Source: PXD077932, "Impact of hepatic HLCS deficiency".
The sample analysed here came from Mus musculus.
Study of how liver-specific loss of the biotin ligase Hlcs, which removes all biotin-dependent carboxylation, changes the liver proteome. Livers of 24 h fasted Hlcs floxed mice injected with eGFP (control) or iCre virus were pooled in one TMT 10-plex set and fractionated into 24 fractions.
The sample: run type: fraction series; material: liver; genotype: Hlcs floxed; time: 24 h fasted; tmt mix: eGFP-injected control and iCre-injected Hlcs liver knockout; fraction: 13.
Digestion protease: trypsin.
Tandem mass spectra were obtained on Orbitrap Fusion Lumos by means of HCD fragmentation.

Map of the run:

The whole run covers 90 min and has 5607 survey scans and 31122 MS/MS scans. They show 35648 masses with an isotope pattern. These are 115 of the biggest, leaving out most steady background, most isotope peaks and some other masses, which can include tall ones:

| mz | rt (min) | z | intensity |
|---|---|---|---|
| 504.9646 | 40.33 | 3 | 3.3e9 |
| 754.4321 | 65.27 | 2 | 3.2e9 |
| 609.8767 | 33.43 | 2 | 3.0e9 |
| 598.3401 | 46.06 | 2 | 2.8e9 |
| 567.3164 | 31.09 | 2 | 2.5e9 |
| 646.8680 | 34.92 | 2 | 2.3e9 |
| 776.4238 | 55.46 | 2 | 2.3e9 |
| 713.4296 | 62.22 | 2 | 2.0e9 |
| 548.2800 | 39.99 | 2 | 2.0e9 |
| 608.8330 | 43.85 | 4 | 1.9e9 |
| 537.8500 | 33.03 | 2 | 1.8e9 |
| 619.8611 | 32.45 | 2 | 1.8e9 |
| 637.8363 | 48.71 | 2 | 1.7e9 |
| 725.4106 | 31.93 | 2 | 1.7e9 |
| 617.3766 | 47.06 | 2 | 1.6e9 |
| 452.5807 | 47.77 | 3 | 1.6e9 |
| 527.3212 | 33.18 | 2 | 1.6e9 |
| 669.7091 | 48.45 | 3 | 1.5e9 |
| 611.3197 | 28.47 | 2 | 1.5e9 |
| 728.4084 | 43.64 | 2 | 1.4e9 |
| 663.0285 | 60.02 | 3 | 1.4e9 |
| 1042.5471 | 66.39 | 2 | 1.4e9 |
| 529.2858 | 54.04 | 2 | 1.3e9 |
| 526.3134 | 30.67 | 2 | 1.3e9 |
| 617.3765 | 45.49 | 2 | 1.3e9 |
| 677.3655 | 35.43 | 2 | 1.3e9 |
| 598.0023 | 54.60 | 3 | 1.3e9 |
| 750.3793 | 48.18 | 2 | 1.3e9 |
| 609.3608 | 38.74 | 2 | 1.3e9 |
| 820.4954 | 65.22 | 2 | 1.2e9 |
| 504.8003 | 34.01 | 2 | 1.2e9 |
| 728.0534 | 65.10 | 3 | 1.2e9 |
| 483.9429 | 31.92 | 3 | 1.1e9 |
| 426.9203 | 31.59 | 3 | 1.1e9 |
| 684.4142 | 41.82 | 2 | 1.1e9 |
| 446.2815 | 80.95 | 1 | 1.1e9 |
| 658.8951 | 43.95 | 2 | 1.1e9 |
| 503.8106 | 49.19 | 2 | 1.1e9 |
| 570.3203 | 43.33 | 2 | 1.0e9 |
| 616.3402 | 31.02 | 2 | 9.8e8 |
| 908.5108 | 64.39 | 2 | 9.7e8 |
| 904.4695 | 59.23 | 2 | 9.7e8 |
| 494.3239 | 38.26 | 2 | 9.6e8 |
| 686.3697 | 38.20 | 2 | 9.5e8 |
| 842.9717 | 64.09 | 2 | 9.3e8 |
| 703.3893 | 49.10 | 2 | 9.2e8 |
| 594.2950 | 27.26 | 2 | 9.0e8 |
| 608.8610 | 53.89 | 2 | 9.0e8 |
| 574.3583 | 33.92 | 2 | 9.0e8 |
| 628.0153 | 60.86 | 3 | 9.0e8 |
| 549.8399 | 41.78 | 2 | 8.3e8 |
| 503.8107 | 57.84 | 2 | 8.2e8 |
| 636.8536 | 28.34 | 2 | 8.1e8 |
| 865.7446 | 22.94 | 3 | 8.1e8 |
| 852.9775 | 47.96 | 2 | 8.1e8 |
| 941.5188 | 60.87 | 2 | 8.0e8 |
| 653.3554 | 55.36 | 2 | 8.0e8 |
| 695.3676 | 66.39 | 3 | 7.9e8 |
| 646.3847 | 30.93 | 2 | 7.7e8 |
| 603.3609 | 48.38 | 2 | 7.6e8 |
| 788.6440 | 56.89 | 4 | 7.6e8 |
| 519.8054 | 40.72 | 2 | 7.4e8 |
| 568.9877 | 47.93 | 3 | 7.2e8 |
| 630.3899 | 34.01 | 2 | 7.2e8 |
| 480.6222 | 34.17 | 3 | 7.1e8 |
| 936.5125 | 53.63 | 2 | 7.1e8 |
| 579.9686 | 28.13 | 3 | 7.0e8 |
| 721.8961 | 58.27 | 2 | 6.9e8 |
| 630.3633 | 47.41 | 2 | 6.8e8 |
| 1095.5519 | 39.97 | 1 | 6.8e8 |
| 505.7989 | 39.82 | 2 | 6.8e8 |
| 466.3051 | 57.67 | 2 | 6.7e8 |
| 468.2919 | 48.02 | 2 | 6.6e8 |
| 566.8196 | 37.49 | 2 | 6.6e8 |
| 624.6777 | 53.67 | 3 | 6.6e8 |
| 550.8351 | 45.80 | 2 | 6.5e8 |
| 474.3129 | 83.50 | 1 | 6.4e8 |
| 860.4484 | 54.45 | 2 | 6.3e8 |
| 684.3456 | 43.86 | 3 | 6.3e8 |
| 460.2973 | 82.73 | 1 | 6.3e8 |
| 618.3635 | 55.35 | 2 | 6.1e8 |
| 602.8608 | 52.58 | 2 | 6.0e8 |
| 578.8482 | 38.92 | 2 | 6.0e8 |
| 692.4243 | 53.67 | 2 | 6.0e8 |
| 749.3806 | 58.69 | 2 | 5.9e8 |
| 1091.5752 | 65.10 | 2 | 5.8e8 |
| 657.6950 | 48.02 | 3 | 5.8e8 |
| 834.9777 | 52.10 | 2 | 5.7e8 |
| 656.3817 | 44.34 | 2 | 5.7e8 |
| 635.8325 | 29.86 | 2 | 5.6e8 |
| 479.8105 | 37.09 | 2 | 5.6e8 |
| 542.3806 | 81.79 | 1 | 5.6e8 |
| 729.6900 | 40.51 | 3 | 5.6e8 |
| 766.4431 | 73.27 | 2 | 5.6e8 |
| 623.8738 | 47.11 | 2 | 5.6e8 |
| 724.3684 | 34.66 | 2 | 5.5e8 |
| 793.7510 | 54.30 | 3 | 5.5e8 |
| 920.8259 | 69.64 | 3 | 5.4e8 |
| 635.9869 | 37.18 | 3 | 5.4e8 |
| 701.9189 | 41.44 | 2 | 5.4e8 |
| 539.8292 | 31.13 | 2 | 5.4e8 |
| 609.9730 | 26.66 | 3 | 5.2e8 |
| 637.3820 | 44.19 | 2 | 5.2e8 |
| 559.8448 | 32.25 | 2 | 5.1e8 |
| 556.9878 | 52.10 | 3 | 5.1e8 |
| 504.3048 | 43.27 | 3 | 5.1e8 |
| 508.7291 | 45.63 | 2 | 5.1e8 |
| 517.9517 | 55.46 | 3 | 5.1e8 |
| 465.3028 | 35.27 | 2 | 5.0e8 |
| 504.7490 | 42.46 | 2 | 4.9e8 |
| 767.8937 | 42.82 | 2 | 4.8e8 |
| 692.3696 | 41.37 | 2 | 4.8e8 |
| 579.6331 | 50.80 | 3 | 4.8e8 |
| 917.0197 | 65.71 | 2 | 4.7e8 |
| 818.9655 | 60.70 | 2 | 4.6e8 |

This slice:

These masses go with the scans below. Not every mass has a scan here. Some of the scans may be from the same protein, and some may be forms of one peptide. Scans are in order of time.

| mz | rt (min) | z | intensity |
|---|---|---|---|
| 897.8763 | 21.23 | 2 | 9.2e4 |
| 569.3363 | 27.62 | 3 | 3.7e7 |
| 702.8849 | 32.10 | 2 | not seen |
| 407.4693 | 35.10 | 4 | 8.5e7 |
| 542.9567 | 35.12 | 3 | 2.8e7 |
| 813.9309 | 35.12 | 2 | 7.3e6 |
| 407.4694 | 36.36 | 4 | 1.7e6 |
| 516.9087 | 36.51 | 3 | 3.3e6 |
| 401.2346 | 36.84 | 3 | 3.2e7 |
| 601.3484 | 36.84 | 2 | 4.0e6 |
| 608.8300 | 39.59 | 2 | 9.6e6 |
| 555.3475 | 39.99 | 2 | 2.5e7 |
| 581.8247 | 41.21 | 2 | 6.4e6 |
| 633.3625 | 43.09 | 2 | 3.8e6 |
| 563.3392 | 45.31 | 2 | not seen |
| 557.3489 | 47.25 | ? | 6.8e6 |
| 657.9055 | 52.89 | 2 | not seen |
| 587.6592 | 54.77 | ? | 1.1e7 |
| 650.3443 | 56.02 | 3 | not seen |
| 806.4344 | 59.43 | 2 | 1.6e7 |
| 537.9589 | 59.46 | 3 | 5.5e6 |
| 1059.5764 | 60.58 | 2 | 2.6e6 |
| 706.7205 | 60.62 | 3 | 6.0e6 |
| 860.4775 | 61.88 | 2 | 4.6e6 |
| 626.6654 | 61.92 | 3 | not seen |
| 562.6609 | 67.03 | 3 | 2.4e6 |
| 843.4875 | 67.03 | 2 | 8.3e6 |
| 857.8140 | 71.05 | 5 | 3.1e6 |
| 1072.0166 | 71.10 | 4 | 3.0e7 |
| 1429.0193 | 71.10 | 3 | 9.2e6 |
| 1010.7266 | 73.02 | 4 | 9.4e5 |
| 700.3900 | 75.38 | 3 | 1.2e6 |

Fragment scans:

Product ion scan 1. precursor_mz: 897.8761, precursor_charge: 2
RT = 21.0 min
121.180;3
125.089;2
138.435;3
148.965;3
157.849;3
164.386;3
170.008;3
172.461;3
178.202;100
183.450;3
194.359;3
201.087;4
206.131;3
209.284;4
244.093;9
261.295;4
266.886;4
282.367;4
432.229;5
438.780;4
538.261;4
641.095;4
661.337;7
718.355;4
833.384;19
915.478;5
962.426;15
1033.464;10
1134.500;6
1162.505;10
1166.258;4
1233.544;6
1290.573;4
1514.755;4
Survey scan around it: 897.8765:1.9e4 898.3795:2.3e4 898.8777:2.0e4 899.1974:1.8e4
Ions assigned: b2 +(+229.16)-SD = 432.229; b4 +TQ = 661.337; b5 +G = 718.355; b6 +D = 833.384; b7 +E = 962.426; b8 +A = 1033.464; b9 +E = 1162.505; b10 +A = 1233.544; b11 +G = 1290.573; y2-H2O = 244.093
Sequence: (+229.16)-SDTQGDEAEAGEGGEN
Probability correct: 99%
Source protein: 14-3-3 protein zeta/delta (Ywhaz, P63101)

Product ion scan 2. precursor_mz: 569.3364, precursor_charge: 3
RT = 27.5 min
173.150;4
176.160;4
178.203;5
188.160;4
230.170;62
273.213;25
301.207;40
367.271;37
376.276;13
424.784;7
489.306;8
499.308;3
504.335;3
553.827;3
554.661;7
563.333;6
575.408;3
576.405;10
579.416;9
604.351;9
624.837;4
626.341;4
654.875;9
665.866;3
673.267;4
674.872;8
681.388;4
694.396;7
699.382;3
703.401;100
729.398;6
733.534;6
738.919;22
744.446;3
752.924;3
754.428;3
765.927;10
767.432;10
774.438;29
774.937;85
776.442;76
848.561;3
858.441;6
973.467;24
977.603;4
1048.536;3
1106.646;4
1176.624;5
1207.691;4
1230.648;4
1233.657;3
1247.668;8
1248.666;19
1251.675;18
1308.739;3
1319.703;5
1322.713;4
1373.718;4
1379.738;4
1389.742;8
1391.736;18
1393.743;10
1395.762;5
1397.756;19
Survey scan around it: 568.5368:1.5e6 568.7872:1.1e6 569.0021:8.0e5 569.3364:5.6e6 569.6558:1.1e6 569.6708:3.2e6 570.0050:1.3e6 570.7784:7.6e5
Ions assigned: y1 +K(+229.16) = 376.276; y2 +K(+229.16) = 733.534; y2²⁺ = 367.271; y3 +D = 848.561; y3²⁺ = 424.784; y4 +E = 977.603; y4²⁺ = 489.306; y5 +E = 1106.646; y5²⁺ = 553.827; y6 +T = 1207.691; y6²⁺ = 604.351; y7 +T = 1308.739; y7²⁺ = 654.875; y8²⁺ +P = 703.401; b1 +(+229.16)-A = 301.207; b3 +PT = 499.308; b5 +TE = 729.398; b6 +E = 858.441; b7 +D = 973.467; b8²⁺ +K(+229.16) = 665.866; y8-H2O²⁺ = 694.396; a1 = 273.213; precursor-H2O³⁺ = 563.333; int PTTEED = 673.267; whole tag = 230.170
Sequence: (+229.16)-APTTEEDK(+229.16)K(+229.16)
Probability correct: 99%
Source protein: Eukaryotic translation initiation factor 3 subunit C (Eif3c, Q8R1B4)

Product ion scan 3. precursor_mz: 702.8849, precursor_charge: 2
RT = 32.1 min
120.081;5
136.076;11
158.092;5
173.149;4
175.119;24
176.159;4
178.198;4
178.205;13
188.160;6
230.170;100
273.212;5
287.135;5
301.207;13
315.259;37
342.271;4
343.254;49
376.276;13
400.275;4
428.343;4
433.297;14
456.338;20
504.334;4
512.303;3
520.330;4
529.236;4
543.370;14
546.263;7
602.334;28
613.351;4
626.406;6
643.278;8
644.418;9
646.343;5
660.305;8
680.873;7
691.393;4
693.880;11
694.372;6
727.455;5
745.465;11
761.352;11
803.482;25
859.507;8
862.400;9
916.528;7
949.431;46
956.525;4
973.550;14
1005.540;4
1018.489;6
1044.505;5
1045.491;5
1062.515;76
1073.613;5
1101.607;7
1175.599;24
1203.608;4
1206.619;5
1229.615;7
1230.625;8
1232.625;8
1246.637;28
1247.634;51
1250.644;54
Ions assigned: y1 +R = 175.119; y5 = 546.263; y6 +N = 660.305; y7 +T = 761.352; y8 +T = 862.400; y9 +S = 949.431; y10 +I = 1062.515; b1 +(+229.16)-I = 343.254; b2 +I = 456.338; b3 +S = 543.370; b4 +T = 644.418; b5 +T = 745.465; b6 +N = 859.507; b7 +G = 916.528; b8 +G = 973.550; b9 +Q = 1101.607; y1-NH3 = 158.092; y2-NH3 = 287.135; y5-NH3 = 529.236; y6-NH3 = 643.278; y10-H2O = 1044.505; y10-NH3 = 1045.491; b4-H2O = 626.406; b5-H2O = 727.455; b8-NH3 = 956.525; a1 = 315.259; a2 = 428.343; a9 = 1073.613; precursor-H2O²⁺ = 693.880; precursor-NH3²⁺ = 694.372; whole tag = 230.170
Sequence: (+229.16)-IISTTNGGQER
Probability correct: 99%
Source protein: Amine oxidase [flavin-containing] B (Maob, Q8BW75)

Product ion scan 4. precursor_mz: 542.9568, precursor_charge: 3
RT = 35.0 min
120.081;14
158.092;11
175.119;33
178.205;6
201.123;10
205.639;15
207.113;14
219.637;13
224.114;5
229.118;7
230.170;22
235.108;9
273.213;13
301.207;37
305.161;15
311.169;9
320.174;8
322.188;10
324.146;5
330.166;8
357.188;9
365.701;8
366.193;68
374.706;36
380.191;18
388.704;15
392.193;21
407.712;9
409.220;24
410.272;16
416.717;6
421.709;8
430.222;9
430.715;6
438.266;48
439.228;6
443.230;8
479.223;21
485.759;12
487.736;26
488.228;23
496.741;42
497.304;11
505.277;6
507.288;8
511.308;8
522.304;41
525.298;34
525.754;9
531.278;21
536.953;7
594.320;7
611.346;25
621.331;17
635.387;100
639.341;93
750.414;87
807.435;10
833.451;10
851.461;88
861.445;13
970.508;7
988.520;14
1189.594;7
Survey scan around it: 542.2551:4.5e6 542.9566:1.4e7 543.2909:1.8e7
Ions assigned: y1 +R = 175.119; y2 +F = 322.188; y3 +S = 409.220; y4 +I = 522.304; y5 +I = 635.387; y6 +D = 750.414; y7 +T = 851.461; y8 +H = 988.520; y10 +SN = 1189.594; b1 +(+229.16)-A = 301.207; b2 +H = 438.266; b2²⁺ = 219.637; b3 +S = 525.298; b4 +N = 639.341; b4²⁺ = 320.174; b5²⁺ +H = 388.704; b6²⁺ +T = 439.228; b7²⁺ +D = 496.741; y1-NH3 = 158.092; y2-NH3 = 305.161; y3-NH3 = 392.193; y4-NH3 = 505.277; y7-H2O = 833.451; y8-H2O = 970.508; y8-H2O²⁺ = 485.759; b3-H2O = 507.288; b4-H2O = 621.331; b4-H2O²⁺ = 311.169; b5-NH3²⁺ = 380.191; b6-H2O²⁺ = 430.222; b6-NH3²⁺ = 430.715; b7-H2O²⁺ = 487.736; b7-NH3²⁺ = 488.228; a1 = 273.213; a2 = 410.272; a3 = 497.304; a4 = 611.346; precursor-H2O³⁺ = 536.953; int IS = 201.123; int SF-CO = 207.113; int DI = 229.118; int SF = 235.108; int TDI = 330.166; imm. F = 120.081; whole tag = 230.170
Sequence: (+229.16)-AHSNHTDIISFR
Probability correct: 99%
Source protein: Alanine--glyoxylate aminotransferase 2, mitochondrial (Agxt2, Q3UEG6)

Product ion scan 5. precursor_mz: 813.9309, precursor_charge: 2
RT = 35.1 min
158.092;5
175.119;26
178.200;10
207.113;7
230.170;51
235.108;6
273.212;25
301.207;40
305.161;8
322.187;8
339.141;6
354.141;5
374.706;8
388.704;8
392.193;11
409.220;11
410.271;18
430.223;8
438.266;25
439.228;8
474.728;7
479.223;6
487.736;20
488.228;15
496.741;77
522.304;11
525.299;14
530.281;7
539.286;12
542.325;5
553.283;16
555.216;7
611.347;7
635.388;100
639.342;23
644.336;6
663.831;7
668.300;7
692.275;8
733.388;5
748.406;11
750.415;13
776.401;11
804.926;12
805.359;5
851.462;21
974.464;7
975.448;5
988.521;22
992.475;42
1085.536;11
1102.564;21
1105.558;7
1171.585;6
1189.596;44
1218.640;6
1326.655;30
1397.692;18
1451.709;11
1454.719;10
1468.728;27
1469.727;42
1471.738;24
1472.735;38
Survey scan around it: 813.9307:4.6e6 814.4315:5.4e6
Same neutral mass as scan 4, in a different charge state and at about the same time. Recurring here: scan 4's y2, y3, y4, y5, y6, y7, y8 and y10.
Ions assigned: y1 +R = 175.119; y2 +F = 322.187; y3 +S = 409.220; y4 +I = 522.304; y5 +I = 635.388; y6 +D = 750.415; y7 +T = 851.462; y8 +H = 988.521; y9 +N = 1102.564; y10 +S = 1189.596; y11 +H = 1326.655; y11²⁺ = 663.831; b1 +(+229.16)-A = 301.207; b2 +H = 438.266; b3 +S = 525.299; b4 +N = 639.342; b5 +H = 776.401; b6²⁺ +T = 439.228; b7 +D = 992.475; b7²⁺ = 496.741; b8 +I = 1105.558; b8²⁺ = 553.283; b9 +I = 1218.640; y1-NH3 = 158.092; y2-NH3 = 305.161; y3-NH3 = 392.193; y6-NH3 = 733.388; y9-NH3 = 1085.536; y10-H2O = 1171.585; b6-H2O²⁺ = 430.223; b7-H2O = 974.464; b7-NH3 = 975.448; b7-H2O²⁺ = 487.736; b7-NH3²⁺ = 488.228; b10-H2O²⁺ = 644.336; a1 = 273.212; a2 = 410.271; a4 = 611.347; a5 = 748.406; precursor-H2O²⁺ = 804.926; int SF-CO = 207.113; int SF = 235.108; int HSN = 339.141; int HTD = 354.141; whole tag = 230.170
Sequence: (+229.16)-AHSNHTDIISFR
Probability correct: 99%
Source protein: Alanine--glyoxylate aminotransferase 2, mitochondrial (Agxt2, Q3UEG6)

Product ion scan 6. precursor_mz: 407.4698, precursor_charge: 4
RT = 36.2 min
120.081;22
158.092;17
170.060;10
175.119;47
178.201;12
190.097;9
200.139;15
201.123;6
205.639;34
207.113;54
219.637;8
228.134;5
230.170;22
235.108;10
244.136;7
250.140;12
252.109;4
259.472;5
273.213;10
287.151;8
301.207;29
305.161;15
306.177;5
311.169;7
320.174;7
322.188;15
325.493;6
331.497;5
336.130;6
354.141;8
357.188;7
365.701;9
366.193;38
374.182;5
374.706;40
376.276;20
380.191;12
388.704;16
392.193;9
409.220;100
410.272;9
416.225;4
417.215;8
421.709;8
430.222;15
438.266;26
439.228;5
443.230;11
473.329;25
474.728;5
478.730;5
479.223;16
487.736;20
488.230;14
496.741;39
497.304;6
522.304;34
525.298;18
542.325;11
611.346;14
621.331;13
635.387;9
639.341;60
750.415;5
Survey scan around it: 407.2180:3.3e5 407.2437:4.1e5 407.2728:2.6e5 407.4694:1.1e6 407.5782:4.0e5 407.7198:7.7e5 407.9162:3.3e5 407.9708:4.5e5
Same neutral mass as scan 4, at another charge. Recurring here: scan 4's b6²⁺, b7²⁺, y1, y2, y3, y4, y5 and y6.
Ions assigned: y1 +R = 175.119; y2 +F = 322.188; y3 +S = 409.220; y4 +I = 522.304; y5 +I = 635.387; y6 +D = 750.415; b1 +(+229.16)-A = 301.207; b2 +H = 438.266; b2²⁺ = 219.637; b3 +S = 525.298; b4 +N = 639.341; b4²⁺ = 320.174; b5²⁺ +H = 388.704; b5³⁺ = 259.472; b6²⁺ +T = 439.228; b7²⁺ +D = 496.741; b7³⁺ = 331.497; y1-NH3 = 158.092; y2-NH3 = 305.161; y3-NH3 = 392.193; b4-H2O = 621.331; b4-H2O²⁺ = 311.169; b5-NH3²⁺ = 380.191; b6-H2O²⁺ = 430.222; b7-H2O²⁺ = 487.736; b7-NH3²⁺ = 488.230; a1 = 273.213; a2 = 410.272; a3 = 497.304; a4 = 611.346; int IS = 201.123; int SF-CO = 207.113; int SF = 235.108; int NH = 252.109; int HTD-H2O = 336.130; int HTD = 354.141; imm. F = 120.081; whole tag = 230.170
Sequence: (+229.16)-AHSNHTDIISFR
Probability correct: 99%
Source protein: Alanine--glyoxylate aminotransferase 2, mitochondrial (Agxt2, Q3UEG6)

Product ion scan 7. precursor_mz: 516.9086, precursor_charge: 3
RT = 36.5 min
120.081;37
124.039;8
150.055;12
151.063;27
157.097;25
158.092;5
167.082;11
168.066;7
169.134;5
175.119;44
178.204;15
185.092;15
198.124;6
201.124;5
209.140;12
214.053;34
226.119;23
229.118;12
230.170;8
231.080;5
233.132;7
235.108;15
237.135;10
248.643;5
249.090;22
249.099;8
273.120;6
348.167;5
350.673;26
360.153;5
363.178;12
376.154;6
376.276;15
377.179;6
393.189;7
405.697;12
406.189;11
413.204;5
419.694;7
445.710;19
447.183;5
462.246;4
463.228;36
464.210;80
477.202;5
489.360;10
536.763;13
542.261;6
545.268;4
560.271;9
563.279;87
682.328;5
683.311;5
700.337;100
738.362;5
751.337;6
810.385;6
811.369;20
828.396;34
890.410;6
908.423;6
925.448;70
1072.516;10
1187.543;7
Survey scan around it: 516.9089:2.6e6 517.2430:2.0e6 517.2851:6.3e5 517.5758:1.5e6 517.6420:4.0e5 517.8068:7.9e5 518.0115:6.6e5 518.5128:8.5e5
Ions assigned: y1 +R = 175.119; y3 +SD = 377.179; y4 +S = 464.210; y5 +V = 563.279; y6 +H = 700.337; y6²⁺ = 350.673; y7 +Q = 828.396; y8 +P = 925.448; y8²⁺ = 463.228; y9 +F = 1072.516; y9²⁺ = 536.763; y10 +D = 1187.543; b2 +TM(+15.99) = 249.090; b4 +LD = 477.202; y1-NH3 = 158.092; y2-NH3 = 273.120; y3-NH3 = 360.153; y4-NH3 = 447.183; y5-H2O = 545.268; y6-H2O = 682.328; y6-NH3 = 683.311; y7-H2O = 810.385; y7-NH3 = 811.369; y7-H2O²⁺ = 405.697; y7-NH3²⁺ = 406.189; y8-NH3 = 908.423; b2-CH4SO = 185.092; b2-H2O = 231.080; b4-CH4SO = 413.204; b5-CH4SO = 560.271; int PQ-CO = 198.124; int LD-CO = 201.124; int HV-CO = 209.140; int PQ = 226.119; int LD = 229.118; int HV = 237.135; int PQH = 363.178; int M(+15.99)LD = 376.154; int PQHV = 462.246; imm. F = 120.081
Sequence: TM(+15.99)LDFPQHVSSDR
Probability correct: 99%
Source protein: Neurolysin, mitochondrial (Nln, Q91YP2)

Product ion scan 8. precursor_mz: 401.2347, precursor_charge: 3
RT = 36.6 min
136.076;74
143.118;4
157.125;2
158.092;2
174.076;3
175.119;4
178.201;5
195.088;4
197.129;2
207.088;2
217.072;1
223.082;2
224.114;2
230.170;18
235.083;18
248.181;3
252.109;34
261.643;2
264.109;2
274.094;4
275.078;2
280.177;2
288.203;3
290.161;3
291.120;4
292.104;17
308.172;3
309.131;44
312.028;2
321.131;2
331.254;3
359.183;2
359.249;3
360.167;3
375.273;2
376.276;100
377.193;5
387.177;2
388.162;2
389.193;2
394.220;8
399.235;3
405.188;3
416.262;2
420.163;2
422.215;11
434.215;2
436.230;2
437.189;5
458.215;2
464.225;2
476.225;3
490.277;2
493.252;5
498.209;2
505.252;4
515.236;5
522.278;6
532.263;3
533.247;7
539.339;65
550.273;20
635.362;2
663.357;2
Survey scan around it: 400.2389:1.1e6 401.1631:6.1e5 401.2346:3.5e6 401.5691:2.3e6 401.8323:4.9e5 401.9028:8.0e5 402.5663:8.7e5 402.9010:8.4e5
Ions assigned: y1 +K(+229.16) = 376.276; y2 +Y = 539.339; b2 +NH = 252.109; b3 +G = 309.131; b4 +I = 422.215; b5 +A = 493.252; b6 +G = 550.273; b7 +L = 663.357; y1-NH3 = 359.249; b2-NH3 = 235.083; b3-H2O = 291.120; b3-NH3 = 292.104; b4-NH3 = 405.188; b5-NH3 = 476.225; b6-H2O = 532.263; b6-NH3 = 533.247; a2 = 224.114; a4 = 394.220; a6 = 522.278; a7 = 635.362; int HG = 195.088; int HGI = 308.172; imm. Y = 136.076; whole tag = 230.170
Sequence: NHGIAGLYK(+229.16)
Probability correct: 99%
Source protein: Mitochondrial glutamate carrier 1 (Slc25a22, Q9D6M3)

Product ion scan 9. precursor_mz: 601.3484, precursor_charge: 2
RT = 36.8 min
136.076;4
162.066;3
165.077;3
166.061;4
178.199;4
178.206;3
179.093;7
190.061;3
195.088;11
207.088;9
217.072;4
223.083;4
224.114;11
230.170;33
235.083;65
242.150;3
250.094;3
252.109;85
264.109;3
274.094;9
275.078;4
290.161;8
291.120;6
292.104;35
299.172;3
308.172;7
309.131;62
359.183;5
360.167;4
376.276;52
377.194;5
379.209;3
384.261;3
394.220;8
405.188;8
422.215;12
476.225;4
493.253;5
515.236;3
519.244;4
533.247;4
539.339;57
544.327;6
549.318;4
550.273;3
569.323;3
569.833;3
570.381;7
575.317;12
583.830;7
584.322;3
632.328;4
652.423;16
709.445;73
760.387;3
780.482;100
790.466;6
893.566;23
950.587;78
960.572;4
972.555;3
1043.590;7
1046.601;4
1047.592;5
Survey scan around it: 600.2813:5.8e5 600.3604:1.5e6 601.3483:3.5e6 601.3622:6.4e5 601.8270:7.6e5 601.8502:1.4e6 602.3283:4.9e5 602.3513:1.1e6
Same neutral mass as scan 8, at another charge and at about the same time. Shared peaks include that scan's b2, b3, b4, b5, b6, y1 and y2.
Ions assigned: y1 +K(+229.16) = 376.276; y2 +Y = 539.339; y3 +L = 652.423; y4 +G = 709.445; y5 +A = 780.482; y6 +I = 893.566; y7 +G = 950.587; y8²⁺ +H = 544.327; b2 +NH = 252.109; b3 +G = 309.131; b4 +I = 422.215; b5 +A = 493.253; b6 +G = 550.273; b2-NH3 = 235.083; b3-H2O = 291.120; b3-NH3 = 292.104; b4-NH3 = 405.188; b5-NH3 = 476.225; b6-NH3 = 533.247; a2 = 224.114; a4 = 394.220; int HG = 195.088; int GIA = 242.150; int GIAG = 299.172; int HGI = 308.172; int HGIA = 379.209; imm. Y = 136.076; whole tag = 230.170
Sequence: NHGIAGLYK(+229.16)
Probability correct: 99%
Source protein: Mitochondrial glutamate carrier 1 (Slc25a22, Q9D6M3)

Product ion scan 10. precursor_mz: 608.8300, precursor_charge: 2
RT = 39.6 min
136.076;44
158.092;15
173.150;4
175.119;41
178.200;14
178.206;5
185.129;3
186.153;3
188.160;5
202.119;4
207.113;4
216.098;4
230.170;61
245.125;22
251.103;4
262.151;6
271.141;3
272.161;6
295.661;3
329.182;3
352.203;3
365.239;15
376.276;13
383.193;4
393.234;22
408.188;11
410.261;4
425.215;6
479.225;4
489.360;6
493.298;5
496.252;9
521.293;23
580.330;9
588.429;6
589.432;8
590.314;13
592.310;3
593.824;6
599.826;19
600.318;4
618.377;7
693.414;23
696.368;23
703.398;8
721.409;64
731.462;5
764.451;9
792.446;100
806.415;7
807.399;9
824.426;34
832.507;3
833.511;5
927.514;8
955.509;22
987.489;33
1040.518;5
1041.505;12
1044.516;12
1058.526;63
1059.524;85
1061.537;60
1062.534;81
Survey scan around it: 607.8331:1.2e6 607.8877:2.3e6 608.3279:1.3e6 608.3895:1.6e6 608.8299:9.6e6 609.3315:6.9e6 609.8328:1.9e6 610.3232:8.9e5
Ions assigned: y1 +R = 175.119; y2 +S = 262.151; y3 +Y = 425.215; y4 +A = 496.252; y6 +SL = 696.368; y7 +Q = 824.426; b1 +(+229.16)-Y = 393.234; b2 +Q = 521.293; b4 +SL = 721.409; b5 +A = 792.446; b6 +Y = 955.509; y1-NH3 = 158.092; y2-NH3 = 245.125; y3-NH3 = 408.188; y4-NH3 = 479.225; y5-NH3 = 592.310; y7-H2O = 806.415; y7-NH3 = 807.399; b3-H2O = 590.314; b4-H2O = 703.398; a1 = 365.239; a2 = 493.298; a3 = 580.330; a4 = 693.414; a5 = 764.451; a6 = 927.514; precursor-H2O²⁺ = 599.826; precursor-NH3²⁺ = 600.318; int LA = 185.129; int QS = 216.098; int YS = 251.103; int SLA = 272.161; int QSL = 329.182; imm. Y = 136.076; whole tag = 230.170
Sequence: (+229.16)-YQSLAYSR
Probability correct: 99%
Source protein: Alanine--glyoxylate aminotransferase 2, mitochondrial (Agxt2, Q3UEG6)

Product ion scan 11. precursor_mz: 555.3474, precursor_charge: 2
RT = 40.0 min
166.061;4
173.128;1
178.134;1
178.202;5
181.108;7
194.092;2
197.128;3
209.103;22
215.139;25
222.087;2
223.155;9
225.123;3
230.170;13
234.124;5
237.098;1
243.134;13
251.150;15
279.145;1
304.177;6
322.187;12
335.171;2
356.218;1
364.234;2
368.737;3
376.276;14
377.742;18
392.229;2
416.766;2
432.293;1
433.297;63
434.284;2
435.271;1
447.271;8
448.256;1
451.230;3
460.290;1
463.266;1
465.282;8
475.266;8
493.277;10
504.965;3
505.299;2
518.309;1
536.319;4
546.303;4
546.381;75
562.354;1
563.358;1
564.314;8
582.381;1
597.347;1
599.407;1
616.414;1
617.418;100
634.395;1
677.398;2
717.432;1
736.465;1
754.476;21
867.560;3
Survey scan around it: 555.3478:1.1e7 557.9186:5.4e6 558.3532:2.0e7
Ions assigned: y1 +K(+229.16) = 376.276; y2 +G = 433.297; y3 +I = 546.381; y4 +A = 617.418; y5 +H = 754.476; y5²⁺ = 377.742; y6 +L = 867.560; y6²⁺ = 434.284; b2 +EI = 243.134; b3 +L = 356.218; b4 +H = 493.277; b5 +A = 564.314; b6 +I = 677.398; y4-H2O = 599.407; b2-H2O = 225.123; b4-H2O = 475.266; b5-H2O = 546.303; a2 = 215.139; a4 = 465.282; a5 = 536.319; int HA-CO = 181.108; int HA = 209.103; int LH-CO = 223.155; int LH = 251.150; int LHA = 322.187; int ILH = 364.234; int ILHA = 435.271; whole tag = 230.170
Sequence: EILHAIGK(+229.16)
Probability correct: 99%
Source protein: Amine oxidase [flavin-containing] B (Maob, Q8BW75)

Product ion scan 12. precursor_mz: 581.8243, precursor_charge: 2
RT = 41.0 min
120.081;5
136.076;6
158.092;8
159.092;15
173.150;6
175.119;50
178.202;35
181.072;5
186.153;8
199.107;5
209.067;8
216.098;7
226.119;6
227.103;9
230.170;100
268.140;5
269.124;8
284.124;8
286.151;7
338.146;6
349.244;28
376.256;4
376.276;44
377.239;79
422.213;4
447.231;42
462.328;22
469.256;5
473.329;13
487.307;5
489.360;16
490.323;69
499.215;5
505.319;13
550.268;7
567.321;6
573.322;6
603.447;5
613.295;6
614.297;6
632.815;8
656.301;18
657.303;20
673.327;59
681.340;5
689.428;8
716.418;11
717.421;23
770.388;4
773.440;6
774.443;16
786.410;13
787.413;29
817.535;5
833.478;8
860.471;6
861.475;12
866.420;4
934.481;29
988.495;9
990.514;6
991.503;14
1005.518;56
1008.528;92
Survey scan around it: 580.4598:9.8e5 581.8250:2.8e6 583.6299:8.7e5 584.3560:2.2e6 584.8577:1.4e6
Ions assigned: y1 +R = 175.119; y4 +GSQ = 447.231; y6 +PE = 673.327; y7 +I = 786.410; b1 +(+229.16)-F = 377.239; b2 +I = 490.323; b4 +PE = 716.418; b5 +G = 773.440; b6 +S = 860.471; y1-NH3 = 158.092; y2-NH3 = 286.151; y6-NH3 = 656.301; a1 = 349.244; a2 = 462.328; int PEG = 284.124; int PEGSQ = 499.215; imm. F = 120.081; whole tag = 230.170
Sequence: (+229.16)-FIPEGSQR
Probability correct: 99%
Source protein: Lysosomal acid glucosylceramidase (Gba1, P17439)

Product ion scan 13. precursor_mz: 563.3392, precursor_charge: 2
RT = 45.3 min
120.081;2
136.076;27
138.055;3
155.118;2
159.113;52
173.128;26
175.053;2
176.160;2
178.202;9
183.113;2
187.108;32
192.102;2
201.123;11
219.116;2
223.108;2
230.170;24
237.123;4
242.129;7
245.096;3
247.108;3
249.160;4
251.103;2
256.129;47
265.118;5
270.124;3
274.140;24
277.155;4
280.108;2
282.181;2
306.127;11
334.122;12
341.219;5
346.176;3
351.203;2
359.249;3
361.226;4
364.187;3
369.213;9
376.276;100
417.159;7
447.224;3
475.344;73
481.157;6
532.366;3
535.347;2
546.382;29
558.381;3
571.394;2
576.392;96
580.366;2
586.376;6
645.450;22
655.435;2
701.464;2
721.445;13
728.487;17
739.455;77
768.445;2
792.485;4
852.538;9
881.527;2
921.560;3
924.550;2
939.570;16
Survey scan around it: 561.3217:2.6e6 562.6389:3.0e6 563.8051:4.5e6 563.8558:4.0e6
Ions assigned: y1 +K(+229.16) = 376.276; y2 +V = 475.344; y3 +T = 576.392; y4 +Y = 739.455; y5 +L = 852.538; y6 +S = 939.570; b2 +SV = 187.108; b3 +S = 274.140; y1-NH3 = 359.249; y3-H2O = 558.381; y4-H2O = 721.445; y4-H2O²⁺ = 361.226; y6-H2O = 921.560; b3-H2O = 256.129; b4-H2O = 369.213; a2 = 159.113; int SL-CO = 173.128; int SL-H2O = 183.113; int SL = 201.123; int YT-CO = 237.123; int YT-H2O = 247.108; int LY-CO = 249.160; int YT = 265.118; int LY = 277.155; int SLY-H2O = 346.176; int SLY = 364.187; imm. Y = 136.076; whole tag = 230.170
Sequence: SVSLYTVK(+229.16)
Probability correct: 99%
Source protein: Neurolysin, mitochondrial (Nln, Q91YP2)

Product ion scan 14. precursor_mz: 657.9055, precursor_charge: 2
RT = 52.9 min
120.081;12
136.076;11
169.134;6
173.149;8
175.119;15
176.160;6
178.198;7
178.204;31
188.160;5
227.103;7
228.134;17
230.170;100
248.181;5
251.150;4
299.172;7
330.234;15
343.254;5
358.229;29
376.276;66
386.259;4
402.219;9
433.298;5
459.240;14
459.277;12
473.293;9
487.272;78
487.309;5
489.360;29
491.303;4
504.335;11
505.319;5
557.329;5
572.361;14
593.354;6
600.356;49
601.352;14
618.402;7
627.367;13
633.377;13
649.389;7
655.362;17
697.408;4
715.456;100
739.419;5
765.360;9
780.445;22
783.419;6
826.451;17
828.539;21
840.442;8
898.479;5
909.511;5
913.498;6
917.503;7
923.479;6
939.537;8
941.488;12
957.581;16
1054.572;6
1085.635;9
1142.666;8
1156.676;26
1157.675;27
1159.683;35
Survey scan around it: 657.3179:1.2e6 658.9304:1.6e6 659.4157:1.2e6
Ions assigned: y1 +K(+229.16) = 376.276; y2 +L = 489.360; y3 +E = 618.402; y4 +P = 715.456; y5 +L = 828.539; y6 +E = 957.581; b1 +(+229.16)-Q = 358.229; b2 +E = 487.272; b3 +L = 600.356; b4 +P = 697.408; b5 +E = 826.451; b6 +L = 939.537; a1 = 330.234; a2 = 459.277; a3 = 572.361; precursor-NH3²⁺ = 649.389; int PE = 227.103; whole tag = 230.170
Sequence: (+229.16)-QELPELK(+229.16)
Probability correct: 99%
Source protein: Glycerophosphocholine phosphodiesterase GPCPD1 (Gpcpd1, Q8C0L9)

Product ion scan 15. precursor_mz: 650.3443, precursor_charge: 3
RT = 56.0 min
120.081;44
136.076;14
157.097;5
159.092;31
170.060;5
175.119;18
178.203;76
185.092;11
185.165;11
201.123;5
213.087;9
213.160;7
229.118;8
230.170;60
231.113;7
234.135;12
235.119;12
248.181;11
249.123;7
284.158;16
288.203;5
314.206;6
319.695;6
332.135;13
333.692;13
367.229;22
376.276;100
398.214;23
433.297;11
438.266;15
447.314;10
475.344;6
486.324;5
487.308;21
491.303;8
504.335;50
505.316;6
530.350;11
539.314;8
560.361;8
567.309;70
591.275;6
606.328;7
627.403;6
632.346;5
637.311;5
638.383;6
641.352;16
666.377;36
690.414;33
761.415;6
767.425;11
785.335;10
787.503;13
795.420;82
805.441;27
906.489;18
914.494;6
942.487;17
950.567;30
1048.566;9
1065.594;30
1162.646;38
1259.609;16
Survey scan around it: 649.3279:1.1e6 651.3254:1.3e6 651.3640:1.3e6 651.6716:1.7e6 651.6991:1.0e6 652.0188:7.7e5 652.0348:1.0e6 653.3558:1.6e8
Ions assigned: y1 +K(+229.16) = 376.276; y2 +Q = 504.335; y3 +W = 690.414; y4 +D = 805.441; y5 +T = 906.489; b1 +(+229.16)-H = 367.229; b2 +A = 438.266; b3 +E = 567.309; b3²⁺ = 284.158; b4 +V = 666.377; b4²⁺ = 333.692; b5 +E = 795.420; b5²⁺ = 398.214; b6 +F = 942.487; b9 +TTD = 1259.609; y2-H2O = 486.324; y2-NH3 = 487.308; a3 = 539.314; a4 = 638.383; a5 = 767.425; a6 = 914.494; int EV-CO = 201.123; int EV = 229.118; int FT-H2O = 231.113; int FT = 249.123; imm. F = 120.081; imm. W = 159.092; whole tag = 230.170
Sequence: (+229.16)-HAEVEFTTDWQK(+229.16)
Probability correct: 99%
Source protein: CCA tRNA nucleotidyltransferase 1, mitochondrial (Trnt1, Q8K1J6)

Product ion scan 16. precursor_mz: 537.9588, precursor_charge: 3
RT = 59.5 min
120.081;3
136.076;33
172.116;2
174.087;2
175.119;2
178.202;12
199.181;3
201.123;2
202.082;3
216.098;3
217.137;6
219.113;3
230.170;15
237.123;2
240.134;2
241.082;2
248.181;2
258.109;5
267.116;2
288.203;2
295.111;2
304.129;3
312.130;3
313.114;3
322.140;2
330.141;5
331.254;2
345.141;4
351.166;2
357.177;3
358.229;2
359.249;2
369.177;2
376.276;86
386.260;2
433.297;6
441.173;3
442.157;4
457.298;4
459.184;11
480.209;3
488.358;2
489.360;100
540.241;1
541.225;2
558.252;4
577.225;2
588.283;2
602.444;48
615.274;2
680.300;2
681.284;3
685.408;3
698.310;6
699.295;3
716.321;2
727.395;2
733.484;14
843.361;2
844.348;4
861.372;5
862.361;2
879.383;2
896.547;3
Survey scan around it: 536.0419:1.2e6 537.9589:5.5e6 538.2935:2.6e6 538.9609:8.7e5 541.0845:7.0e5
Ions assigned: y1 +K(+229.16) = 376.276; y2 +L = 489.360; y3 +L = 602.444; y4 +M = 733.484; y5 +Y = 896.547; b2 +NS = 202.082; b3 +Q = 330.141; b4 +E = 459.184; b5 +V = 558.252; b6 +G = 615.274; b7 +T = 716.321; b8 +Y = 879.383; y1-NH3 = 359.249; b3-H2O = 312.130; b3-NH3 = 313.114; b4-H2O = 441.173; b4-NH3 = 442.157; b5-H2O = 540.241; b5-NH3 = 541.225; b7-H2O = 698.310; b7-NH3 = 699.295; b8-H2O = 861.372; b8-NH3 = 862.361; a2 = 174.087; int SQ = 216.098; int QE = 258.109; int YM-CO = 267.116; int YM = 295.111; int GTY-H2O = 304.129; int GTY = 322.140; int SQE = 345.141; int QEV = 357.177; imm. Y = 136.076; whole tag = 230.170
Sequence: NSQEVGTYMLLK(+229.16)
Probability correct: 99%
Source protein: Alanine--glyoxylate aminotransferase 2, mitochondrial (Agxt2, Q3UEG6)

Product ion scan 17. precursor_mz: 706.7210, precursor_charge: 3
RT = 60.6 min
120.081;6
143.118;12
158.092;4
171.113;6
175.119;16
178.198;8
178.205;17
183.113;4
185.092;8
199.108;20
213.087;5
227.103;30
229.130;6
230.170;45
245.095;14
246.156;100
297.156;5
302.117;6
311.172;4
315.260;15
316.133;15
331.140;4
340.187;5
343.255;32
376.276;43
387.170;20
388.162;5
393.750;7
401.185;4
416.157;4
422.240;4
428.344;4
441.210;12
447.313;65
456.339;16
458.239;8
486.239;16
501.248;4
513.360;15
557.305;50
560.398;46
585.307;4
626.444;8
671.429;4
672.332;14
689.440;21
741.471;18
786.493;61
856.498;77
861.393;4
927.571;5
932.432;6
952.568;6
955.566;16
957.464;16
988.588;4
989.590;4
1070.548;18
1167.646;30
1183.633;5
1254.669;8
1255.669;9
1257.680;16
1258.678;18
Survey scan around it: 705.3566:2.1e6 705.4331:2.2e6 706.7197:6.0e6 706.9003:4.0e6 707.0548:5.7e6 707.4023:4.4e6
Ions assigned: y1 +K(+229.16) = 376.276; y2 +A = 447.313; y3 +I = 560.398; y4 +E = 689.440; y5 +P = 786.493; y5²⁺ = 393.750; y7 +TT = 988.588; b2 +GI = 171.113; b9 = 861.393; b10 +A = 932.432; y4-H2O = 671.429; a2 = 143.118; int PM(+15.99)A = 316.133; int PEI = 340.187; int PM(+15.99)AA = 387.170; int PM(+15.99)AAV = 486.239; int PM(+15.99)AAVV = 585.307; imm. F = 120.081; whole tag = 230.170; y7 13C = 989.590
Sequence: GIGNGFPM(+15.99)AAVVTTPEIAK(+229.16)
Probability correct: 95%
Source protein: Alanine--glyoxylate aminotransferase 2, mitochondrial (Agxt2, Q3UEG6)

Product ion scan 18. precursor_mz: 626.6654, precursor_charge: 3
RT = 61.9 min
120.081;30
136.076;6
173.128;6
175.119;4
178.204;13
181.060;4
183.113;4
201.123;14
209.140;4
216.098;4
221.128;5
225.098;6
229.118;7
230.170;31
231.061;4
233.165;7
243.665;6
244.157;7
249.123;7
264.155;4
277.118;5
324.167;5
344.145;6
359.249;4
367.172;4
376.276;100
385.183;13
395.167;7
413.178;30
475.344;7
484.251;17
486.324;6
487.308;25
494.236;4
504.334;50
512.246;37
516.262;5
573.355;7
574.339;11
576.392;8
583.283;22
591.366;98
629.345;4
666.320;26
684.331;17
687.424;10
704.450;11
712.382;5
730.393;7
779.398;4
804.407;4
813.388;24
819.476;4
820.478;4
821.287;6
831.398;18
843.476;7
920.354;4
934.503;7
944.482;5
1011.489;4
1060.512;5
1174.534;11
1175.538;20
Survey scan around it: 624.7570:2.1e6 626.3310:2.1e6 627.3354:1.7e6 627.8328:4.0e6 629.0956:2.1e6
Ions assigned: y1 +K(+229.16) = 376.276; y2 +Q = 504.334; y3 +S = 591.366; y4 +L = 704.450; y5 +D = 819.476; y6 +D = 934.503; b4 = 413.178; b5 +V = 512.246; b6 +A = 583.283; b7 +T = 684.331; b8 +F = 831.398; b9 +L = 944.482; b11 +DD = 1174.534; y1-NH3 = 359.249; y2-H2O = 486.324; y2-NH3 = 487.308; y2-NH3²⁺ = 244.157; y3-H2O = 573.355; y3-NH3 = 574.339; y4-NH3 = 687.424; b4-H2O = 395.167; b5-H2O = 494.236; b7-H2O = 666.320; b8-H2O = 813.388; a4 = 385.183; a5 = 484.251; int LS-CO = 173.128; int LS-H2O = 183.113; int LS = 201.123; int SQ = 216.098; int TF-CO = 221.128; int SH = 225.098; int LD = 229.118; int DD = 231.061; int TF = 249.123; int SHV = 324.167; int LDD = 344.145; imm. F = 120.081; whole tag = 230.170
Sequence: STSHVATFLDDLSQK(+229.16)
Probability correct: 99%
Source protein: Neurolysin, mitochondrial (Nln, Q91YP2)

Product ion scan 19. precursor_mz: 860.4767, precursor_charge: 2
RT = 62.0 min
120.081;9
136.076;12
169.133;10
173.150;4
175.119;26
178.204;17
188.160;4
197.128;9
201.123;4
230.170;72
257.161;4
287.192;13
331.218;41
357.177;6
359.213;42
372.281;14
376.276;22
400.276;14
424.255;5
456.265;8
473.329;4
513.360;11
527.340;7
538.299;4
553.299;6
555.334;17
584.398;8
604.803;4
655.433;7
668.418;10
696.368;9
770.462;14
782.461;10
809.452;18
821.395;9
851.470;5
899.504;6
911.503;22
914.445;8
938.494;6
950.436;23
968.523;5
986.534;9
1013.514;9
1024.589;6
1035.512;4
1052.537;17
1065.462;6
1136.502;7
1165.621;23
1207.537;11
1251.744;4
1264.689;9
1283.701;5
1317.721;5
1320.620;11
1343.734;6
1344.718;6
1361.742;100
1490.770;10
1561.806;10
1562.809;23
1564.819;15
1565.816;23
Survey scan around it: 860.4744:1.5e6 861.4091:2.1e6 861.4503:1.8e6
Ions assigned: y1 +R = 175.119; y4 +TYV = 538.299; y6 +SA = 696.368; y7 +I = 809.452; y8 +E = 938.494; y9 +N = 1052.537; y10 +L = 1165.621; y11 +V = 1264.689; y12 +P = 1361.742; b1 +(+229.16)-E = 359.213; b2 +P = 456.265; b3 +V = 555.334; b4 +L = 668.418; b5 +N = 782.461; b6 +E = 911.503; b7 +I = 1024.589; b10 +SAT = 1283.701; y2-NH3 = 257.161; y9-NH3 = 1035.512; y12-H2O = 1343.734; y12-NH3 = 1344.718; a1 = 331.218; a3 = 527.340; precursor-H2O²⁺ = 851.470; int PV-CO = 169.133; int PV = 197.128; int IS = 201.123; int LNE = 357.177; int PVLN = 424.255; int PVLNE = 553.299; imm. Y = 136.076; whole tag = 230.170
Sequence: (+229.16)-EPVLNEISATYVR
Probability correct: 99%
Source protein: Nicotinamide/nicotinic acid mononucleotide adenylyltransferase 3 (Nmnat3, Q99JR6)

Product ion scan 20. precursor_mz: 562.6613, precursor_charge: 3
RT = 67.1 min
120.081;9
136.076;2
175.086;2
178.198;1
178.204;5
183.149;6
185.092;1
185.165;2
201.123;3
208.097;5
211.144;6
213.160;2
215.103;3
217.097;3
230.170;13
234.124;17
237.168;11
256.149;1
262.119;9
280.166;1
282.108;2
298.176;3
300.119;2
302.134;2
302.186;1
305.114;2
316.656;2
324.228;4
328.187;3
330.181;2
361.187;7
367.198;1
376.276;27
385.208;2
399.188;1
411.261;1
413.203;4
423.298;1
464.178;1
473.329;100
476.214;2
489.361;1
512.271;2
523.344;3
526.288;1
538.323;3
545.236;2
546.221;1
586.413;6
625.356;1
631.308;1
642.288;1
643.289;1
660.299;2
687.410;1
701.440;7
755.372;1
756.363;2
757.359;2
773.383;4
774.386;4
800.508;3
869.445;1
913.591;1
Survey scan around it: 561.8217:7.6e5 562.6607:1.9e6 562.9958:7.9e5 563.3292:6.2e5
Ions assigned: y1 +K(+229.16) = 376.276; y2 +P = 473.329; y2²⁺ = 237.168; y3 +I = 586.413; y4 +D = 701.440; y5 +V = 800.508; y6 +I = 913.591; b2 +NF = 262.119; b3 +V = 361.187; b4 +D = 476.214; b6 +SP = 660.299; b7 +I = 773.383; b5-H2O = 545.236; b5-NH3 = 546.221; b6-H2O = 642.288; b7-H2O = 755.372; b7-NH3 = 756.363; b8-NH3 = 869.445; a2 = 234.124; int PI-CO = 183.149; int SP = 185.092; int IV-CO = 185.165; int PI = 211.144; int IV = 213.160; int VD = 215.103; int SPI-H2O = 280.166; int DSP-H2O = 282.108; int SPI = 298.176; int DSP = 300.119; int VDS = 302.134; int PII = 324.228; int IVD = 328.187; int VDSP = 399.188; int SPII = 411.261; int DSPI = 413.203; int PIIV = 423.298; int PIIVD = 538.323; imm. F = 120.081; whole tag = 230.170; b7 13C = 774.386
Sequence: NFVDSPIIVDIPK(+229.16)
Probability correct: 99%
Source protein: Lysosomal acid glucosylceramidase (Gba1, P17439)

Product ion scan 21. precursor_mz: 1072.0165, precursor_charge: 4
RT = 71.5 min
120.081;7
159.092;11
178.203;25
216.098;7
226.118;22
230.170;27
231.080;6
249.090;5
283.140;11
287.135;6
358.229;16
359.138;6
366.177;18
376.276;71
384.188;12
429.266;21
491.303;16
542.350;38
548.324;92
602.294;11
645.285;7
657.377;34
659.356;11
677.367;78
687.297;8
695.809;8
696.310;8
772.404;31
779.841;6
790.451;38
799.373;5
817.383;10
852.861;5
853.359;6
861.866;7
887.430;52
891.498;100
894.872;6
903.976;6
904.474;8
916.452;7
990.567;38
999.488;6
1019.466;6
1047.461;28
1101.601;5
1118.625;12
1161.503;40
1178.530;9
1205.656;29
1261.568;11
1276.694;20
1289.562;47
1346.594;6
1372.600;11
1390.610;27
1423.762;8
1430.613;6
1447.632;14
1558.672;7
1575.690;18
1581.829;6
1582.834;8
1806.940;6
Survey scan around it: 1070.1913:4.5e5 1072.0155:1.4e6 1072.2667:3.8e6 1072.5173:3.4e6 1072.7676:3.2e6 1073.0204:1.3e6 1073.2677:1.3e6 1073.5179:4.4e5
Ions assigned: y1 +K(+229.16) = 376.276; y2 +D = 491.303; y3 +G = 548.324; y4 +E = 677.367; y5 +L = 790.451; y6 +T = 891.498; y7 +V = 990.567; y8 +Q = 1118.625; y9 +S = 1205.656; y10 +A = 1276.694; y11 +F = 1423.762; y13 +GT = 1581.829; y15 +PQ = 1806.940; y15²⁺ = 903.976; b1 +(+229.16)-Q = 358.229; b2 +A = 429.266; b3 +I = 542.350; b4 +D = 657.377; b5 +D = 772.404; b6 +D = 887.430; b7 +C(+57.02) = 1047.461; b8 +N = 1161.503; b9 +Q = 1289.562; b10 +T = 1390.610; b11 +G = 1447.632; b12 +Q = 1575.690; y4-H2O = 659.356; y8-NH3 = 1101.601; b10-H2O = 1372.600; b11-NH3 = 1430.613; b12-NH3 = 1558.672; a7 = 1019.466; a9 = 1261.568; int SQ = 216.098; int PQ = 226.118; int M(+15.99)T-H2O = 231.080; int M(+15.99)T = 249.090; int PQG = 283.140; int QTG = 287.135; int PQGT = 384.188; int PQGTFA = 602.294; imm. F = 120.081; imm. W = 159.092; whole tag = 230.170; y15²⁺ 13C = 904.474; y13 13C = 1582.834
Sequence: (+229.16)-QAIDDDC(+57.02)NQTGQM(+15.99)TAGLLDWPQGTFASQVTLEGDK(+229.16)
Probability correct: 99%
Source protein: Electron transfer flavoprotein subunit beta (Etfb, Q9DCW4)

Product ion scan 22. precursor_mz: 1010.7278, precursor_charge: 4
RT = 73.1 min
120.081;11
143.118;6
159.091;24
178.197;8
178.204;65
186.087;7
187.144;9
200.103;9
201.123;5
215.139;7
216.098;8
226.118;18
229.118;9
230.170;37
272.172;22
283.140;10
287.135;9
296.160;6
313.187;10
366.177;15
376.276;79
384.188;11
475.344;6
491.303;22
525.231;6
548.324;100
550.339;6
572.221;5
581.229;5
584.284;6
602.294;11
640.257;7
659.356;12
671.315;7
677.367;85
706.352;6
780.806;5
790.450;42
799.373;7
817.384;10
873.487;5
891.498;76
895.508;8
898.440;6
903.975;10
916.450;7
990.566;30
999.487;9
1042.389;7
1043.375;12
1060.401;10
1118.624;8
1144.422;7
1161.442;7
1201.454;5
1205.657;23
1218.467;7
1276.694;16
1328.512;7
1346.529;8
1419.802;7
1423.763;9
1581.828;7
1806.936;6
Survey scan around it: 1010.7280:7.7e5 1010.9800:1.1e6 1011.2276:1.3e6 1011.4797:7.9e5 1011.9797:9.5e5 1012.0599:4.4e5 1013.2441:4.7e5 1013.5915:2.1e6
Against scan 21, the neutral mass is about 245.15 Da lighter. Shared peaks include that scan's y7, y8, y9, y10, y11, y13, y15 and y15²⁺.
Ions assigned: y1 +K(+229.16) = 376.276; y2 +D = 491.303; y3 +G = 548.324; y4 +E = 677.367; y5 +L = 790.450; y6 +T = 891.498; y7 +V = 990.566; y8 +Q = 1118.624; y9 +S = 1205.657; y10 +A = 1276.694; y11 +F = 1423.763; y13 +GT = 1581.828; y15 +PQ = 1806.936; y15²⁺ = 903.975; b2 +QA = 200.103; b3 +I = 313.187; b9 = 1060.401; b10 +T = 1161.442; b11 +G = 1218.467; b12 +Q = 1346.529; y4-H2O = 659.356; y6-H2O = 873.487; b3-NH3 = 296.160; b5-H2O = 525.231; b6-H2O = 640.257; b9-H2O = 1042.389; b9-NH3 = 1043.375; b10-NH3 = 1144.422; b12-H2O = 1328.512; int GQ = 186.087; int TL-CO = 187.144; int VT = 201.123; int TL = 215.139; int SQ = 216.098; int PQ = 226.118; int ID = 229.118; int PQG = 283.140; int QTG = 287.135; int PQGT = 384.188; int PQGTFA = 602.294; imm. F = 120.081; imm. W = 159.091; whole tag = 230.170
Sequence: QAIDDDC(+57.02)NQTGQMTAGLLDWPQGTFASQVTLEGDK(+229.16)
Probability correct: 99%
Source protein: Electron transfer flavoprotein subunit beta (Etfb, Q9DCW4)

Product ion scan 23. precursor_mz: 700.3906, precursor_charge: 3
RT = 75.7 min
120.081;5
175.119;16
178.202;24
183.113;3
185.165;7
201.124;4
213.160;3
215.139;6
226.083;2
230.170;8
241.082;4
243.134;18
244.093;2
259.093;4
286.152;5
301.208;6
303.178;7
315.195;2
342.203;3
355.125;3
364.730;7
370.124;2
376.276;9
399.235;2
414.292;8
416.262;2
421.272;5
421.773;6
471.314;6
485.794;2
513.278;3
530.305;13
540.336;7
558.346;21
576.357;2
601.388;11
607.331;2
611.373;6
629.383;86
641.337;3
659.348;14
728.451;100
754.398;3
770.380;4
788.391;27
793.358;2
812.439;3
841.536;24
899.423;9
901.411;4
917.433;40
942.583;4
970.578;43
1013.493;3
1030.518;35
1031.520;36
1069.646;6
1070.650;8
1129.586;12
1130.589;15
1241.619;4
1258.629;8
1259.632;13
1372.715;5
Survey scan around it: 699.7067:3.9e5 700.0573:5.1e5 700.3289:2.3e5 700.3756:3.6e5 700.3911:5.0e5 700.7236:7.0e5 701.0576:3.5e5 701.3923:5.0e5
Ions assigned: y1 +R = 175.119; y2 +Q = 303.178; y3 +L = 416.262; y4 +N = 530.305; y5 +E = 659.348; y6 +E = 788.391; y7 +E = 917.433; y8 +I = 1030.518; y9 +V = 1129.586; y10 +E = 1258.629; b1 +(+229.16)-A = 301.208; b2 +I = 414.292; b3 +G = 471.314; b4 +S = 558.346; b5 +A = 629.383; b6 +V = 728.451; b7 +L = 841.536; b8 +E = 970.578; b9 +V = 1069.646; y2-NH3 = 286.152; y3-NH3 = 399.235; y4-NH3 = 513.278; y5-H2O = 641.337; y6-H2O = 770.380; y7-H2O = 899.423; y8-NH3 = 1013.493; b4-H2O = 540.336; b5-H2O = 611.373; a5 = 601.388; a8 = 942.583; int VL-CO = 185.165; int VL = 213.160; int LE-CO = 215.139; int EN-H2O = 226.083; int EE-H2O = 241.082; int LE = 243.134; int EN = 244.093; int EE = 259.093; int VLE = 342.203; whole tag = 230.170; y8 13C = 1031.520; y9 13C = 1130.589
Sequence: (+229.16)-AIGSAVLEVIEEENLQR
Probability correct: 99%
Source protein: Alanine--glyoxylate aminotransferase 2, mitochondrial (Agxt2, Q3UEG6)

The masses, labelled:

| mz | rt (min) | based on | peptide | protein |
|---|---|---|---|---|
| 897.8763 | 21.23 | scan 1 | (+229.16)-SDTQGDEAEAGEGGEN | Ywhaz |
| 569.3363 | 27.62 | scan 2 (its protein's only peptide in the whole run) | (+229.16)-APTTEEDK(+229.16)K(+229.16) | Eif3c (rests on one peptide) |
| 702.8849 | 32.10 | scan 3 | (+229.16)-IISTTNGGQER | Maob |
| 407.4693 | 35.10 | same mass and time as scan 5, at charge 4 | (+229.16)-AHSNHTDIISFR | Agxt2 |
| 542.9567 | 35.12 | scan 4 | (+229.16)-AHSNHTDIISFR | Agxt2 |
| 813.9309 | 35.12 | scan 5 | (+229.16)-AHSNHTDIISFR | Agxt2 |
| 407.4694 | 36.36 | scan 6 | (+229.16)-AHSNHTDIISFR | Agxt2 |
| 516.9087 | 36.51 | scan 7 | TM(+15.99)LDFPQHVSSDR | Nln |
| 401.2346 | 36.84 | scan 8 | NHGIAGLYK(+229.16) | Slc25a22 |
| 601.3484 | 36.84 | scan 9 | NHGIAGLYK(+229.16) | Slc25a22 |
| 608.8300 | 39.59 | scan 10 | (+229.16)-YQSLAYSR | Agxt2 |
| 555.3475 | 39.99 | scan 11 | EILHAIGK(+229.16) | Maob |
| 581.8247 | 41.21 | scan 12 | (+229.16)-FIPEGSQR | Gba1 |
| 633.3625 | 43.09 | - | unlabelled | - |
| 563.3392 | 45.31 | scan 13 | SVSLYTVK(+229.16) | Nln |
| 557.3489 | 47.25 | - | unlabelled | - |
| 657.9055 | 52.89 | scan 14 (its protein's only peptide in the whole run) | (+229.16)-QELPELK(+229.16) | Gpcpd1 (rests on one peptide) |
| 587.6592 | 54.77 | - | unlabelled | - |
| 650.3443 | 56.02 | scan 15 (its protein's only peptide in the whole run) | (+229.16)-HAEVEFTTDWQK(+229.16) | Trnt1 (rests on one peptide) |
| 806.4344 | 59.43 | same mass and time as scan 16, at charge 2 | NSQEVGTYMLLK(+229.16) | Agxt2 |
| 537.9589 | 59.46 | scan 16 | NSQEVGTYMLLK(+229.16) | Agxt2 |
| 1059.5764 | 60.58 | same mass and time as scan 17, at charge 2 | GIGNGFPM(+15.99)AAVVTTPEIAK(+229.16) | Agxt2 |
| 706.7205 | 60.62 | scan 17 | GIGNGFPM(+15.99)AAVVTTPEIAK(+229.16) | Agxt2 |
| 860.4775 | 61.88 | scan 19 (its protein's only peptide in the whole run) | (+229.16)-EPVLNEISATYVR | Nmnat3 (rests on one peptide) |
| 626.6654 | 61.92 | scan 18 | STSHVATFLDDLSQK(+229.16) | Nln |
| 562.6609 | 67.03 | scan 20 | NFVDSPIIVDIPK(+229.16) | Gba1 |
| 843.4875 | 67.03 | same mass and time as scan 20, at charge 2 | NFVDSPIIVDIPK(+229.16) | Gba1 |
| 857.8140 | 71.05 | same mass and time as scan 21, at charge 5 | (+229.16)-QAIDDDC(+57.02)NQTGQM(+15.99)TAGLLDWPQGTFASQVTLEGDK(+229.16) | Etfb |
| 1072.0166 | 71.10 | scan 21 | (+229.16)-QAIDDDC(+57.02)NQTGQM(+15.99)TAGLLDWPQGTFASQVTLEGDK(+229.16) | Etfb |
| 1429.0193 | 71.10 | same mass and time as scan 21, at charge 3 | (+229.16)-QAIDDDC(+57.02)NQTGQM(+15.99)TAGLLDWPQGTFASQVTLEGDK(+229.16) | Etfb |
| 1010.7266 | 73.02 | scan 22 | QAIDDDC(+57.02)NQTGQMTAGLLDWPQGTFASQVTLEGDK(+229.16) | Etfb |
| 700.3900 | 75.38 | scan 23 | (+229.16)-AIGSAVLEVIEEENLQR | Agxt2 |

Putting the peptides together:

- Scans 3 and 11: 2 peptides of Amine oxidase [flavin-containing] B (Maob, Q8BW75). These scans cover residues 198-208 and 449-456 of its 520 residues.
- Scans 4, 5, 6, 10, 16, 17 and 23: 5 peptides of Alanine--glyoxylate aminotransferase 2, mitochondrial (Agxt2, Q3UEG6). These scans cover residues 57-64, 182-193, 350-368 and 388-416 of its 513 residues.
- Scans 7, 13 and 18: 3 peptides of Neurolysin, mitochondrial (Nln, Q91YP2). These scans cover residues 104-116, 311-325 and 417-424 of its 704 residues.
- Scans 12 and 20: 2 peptides of Lysosomal acid glucosylceramidase (Gba1, P17439). These scans cover residues 414-426 and 444-451 of its 515 residues.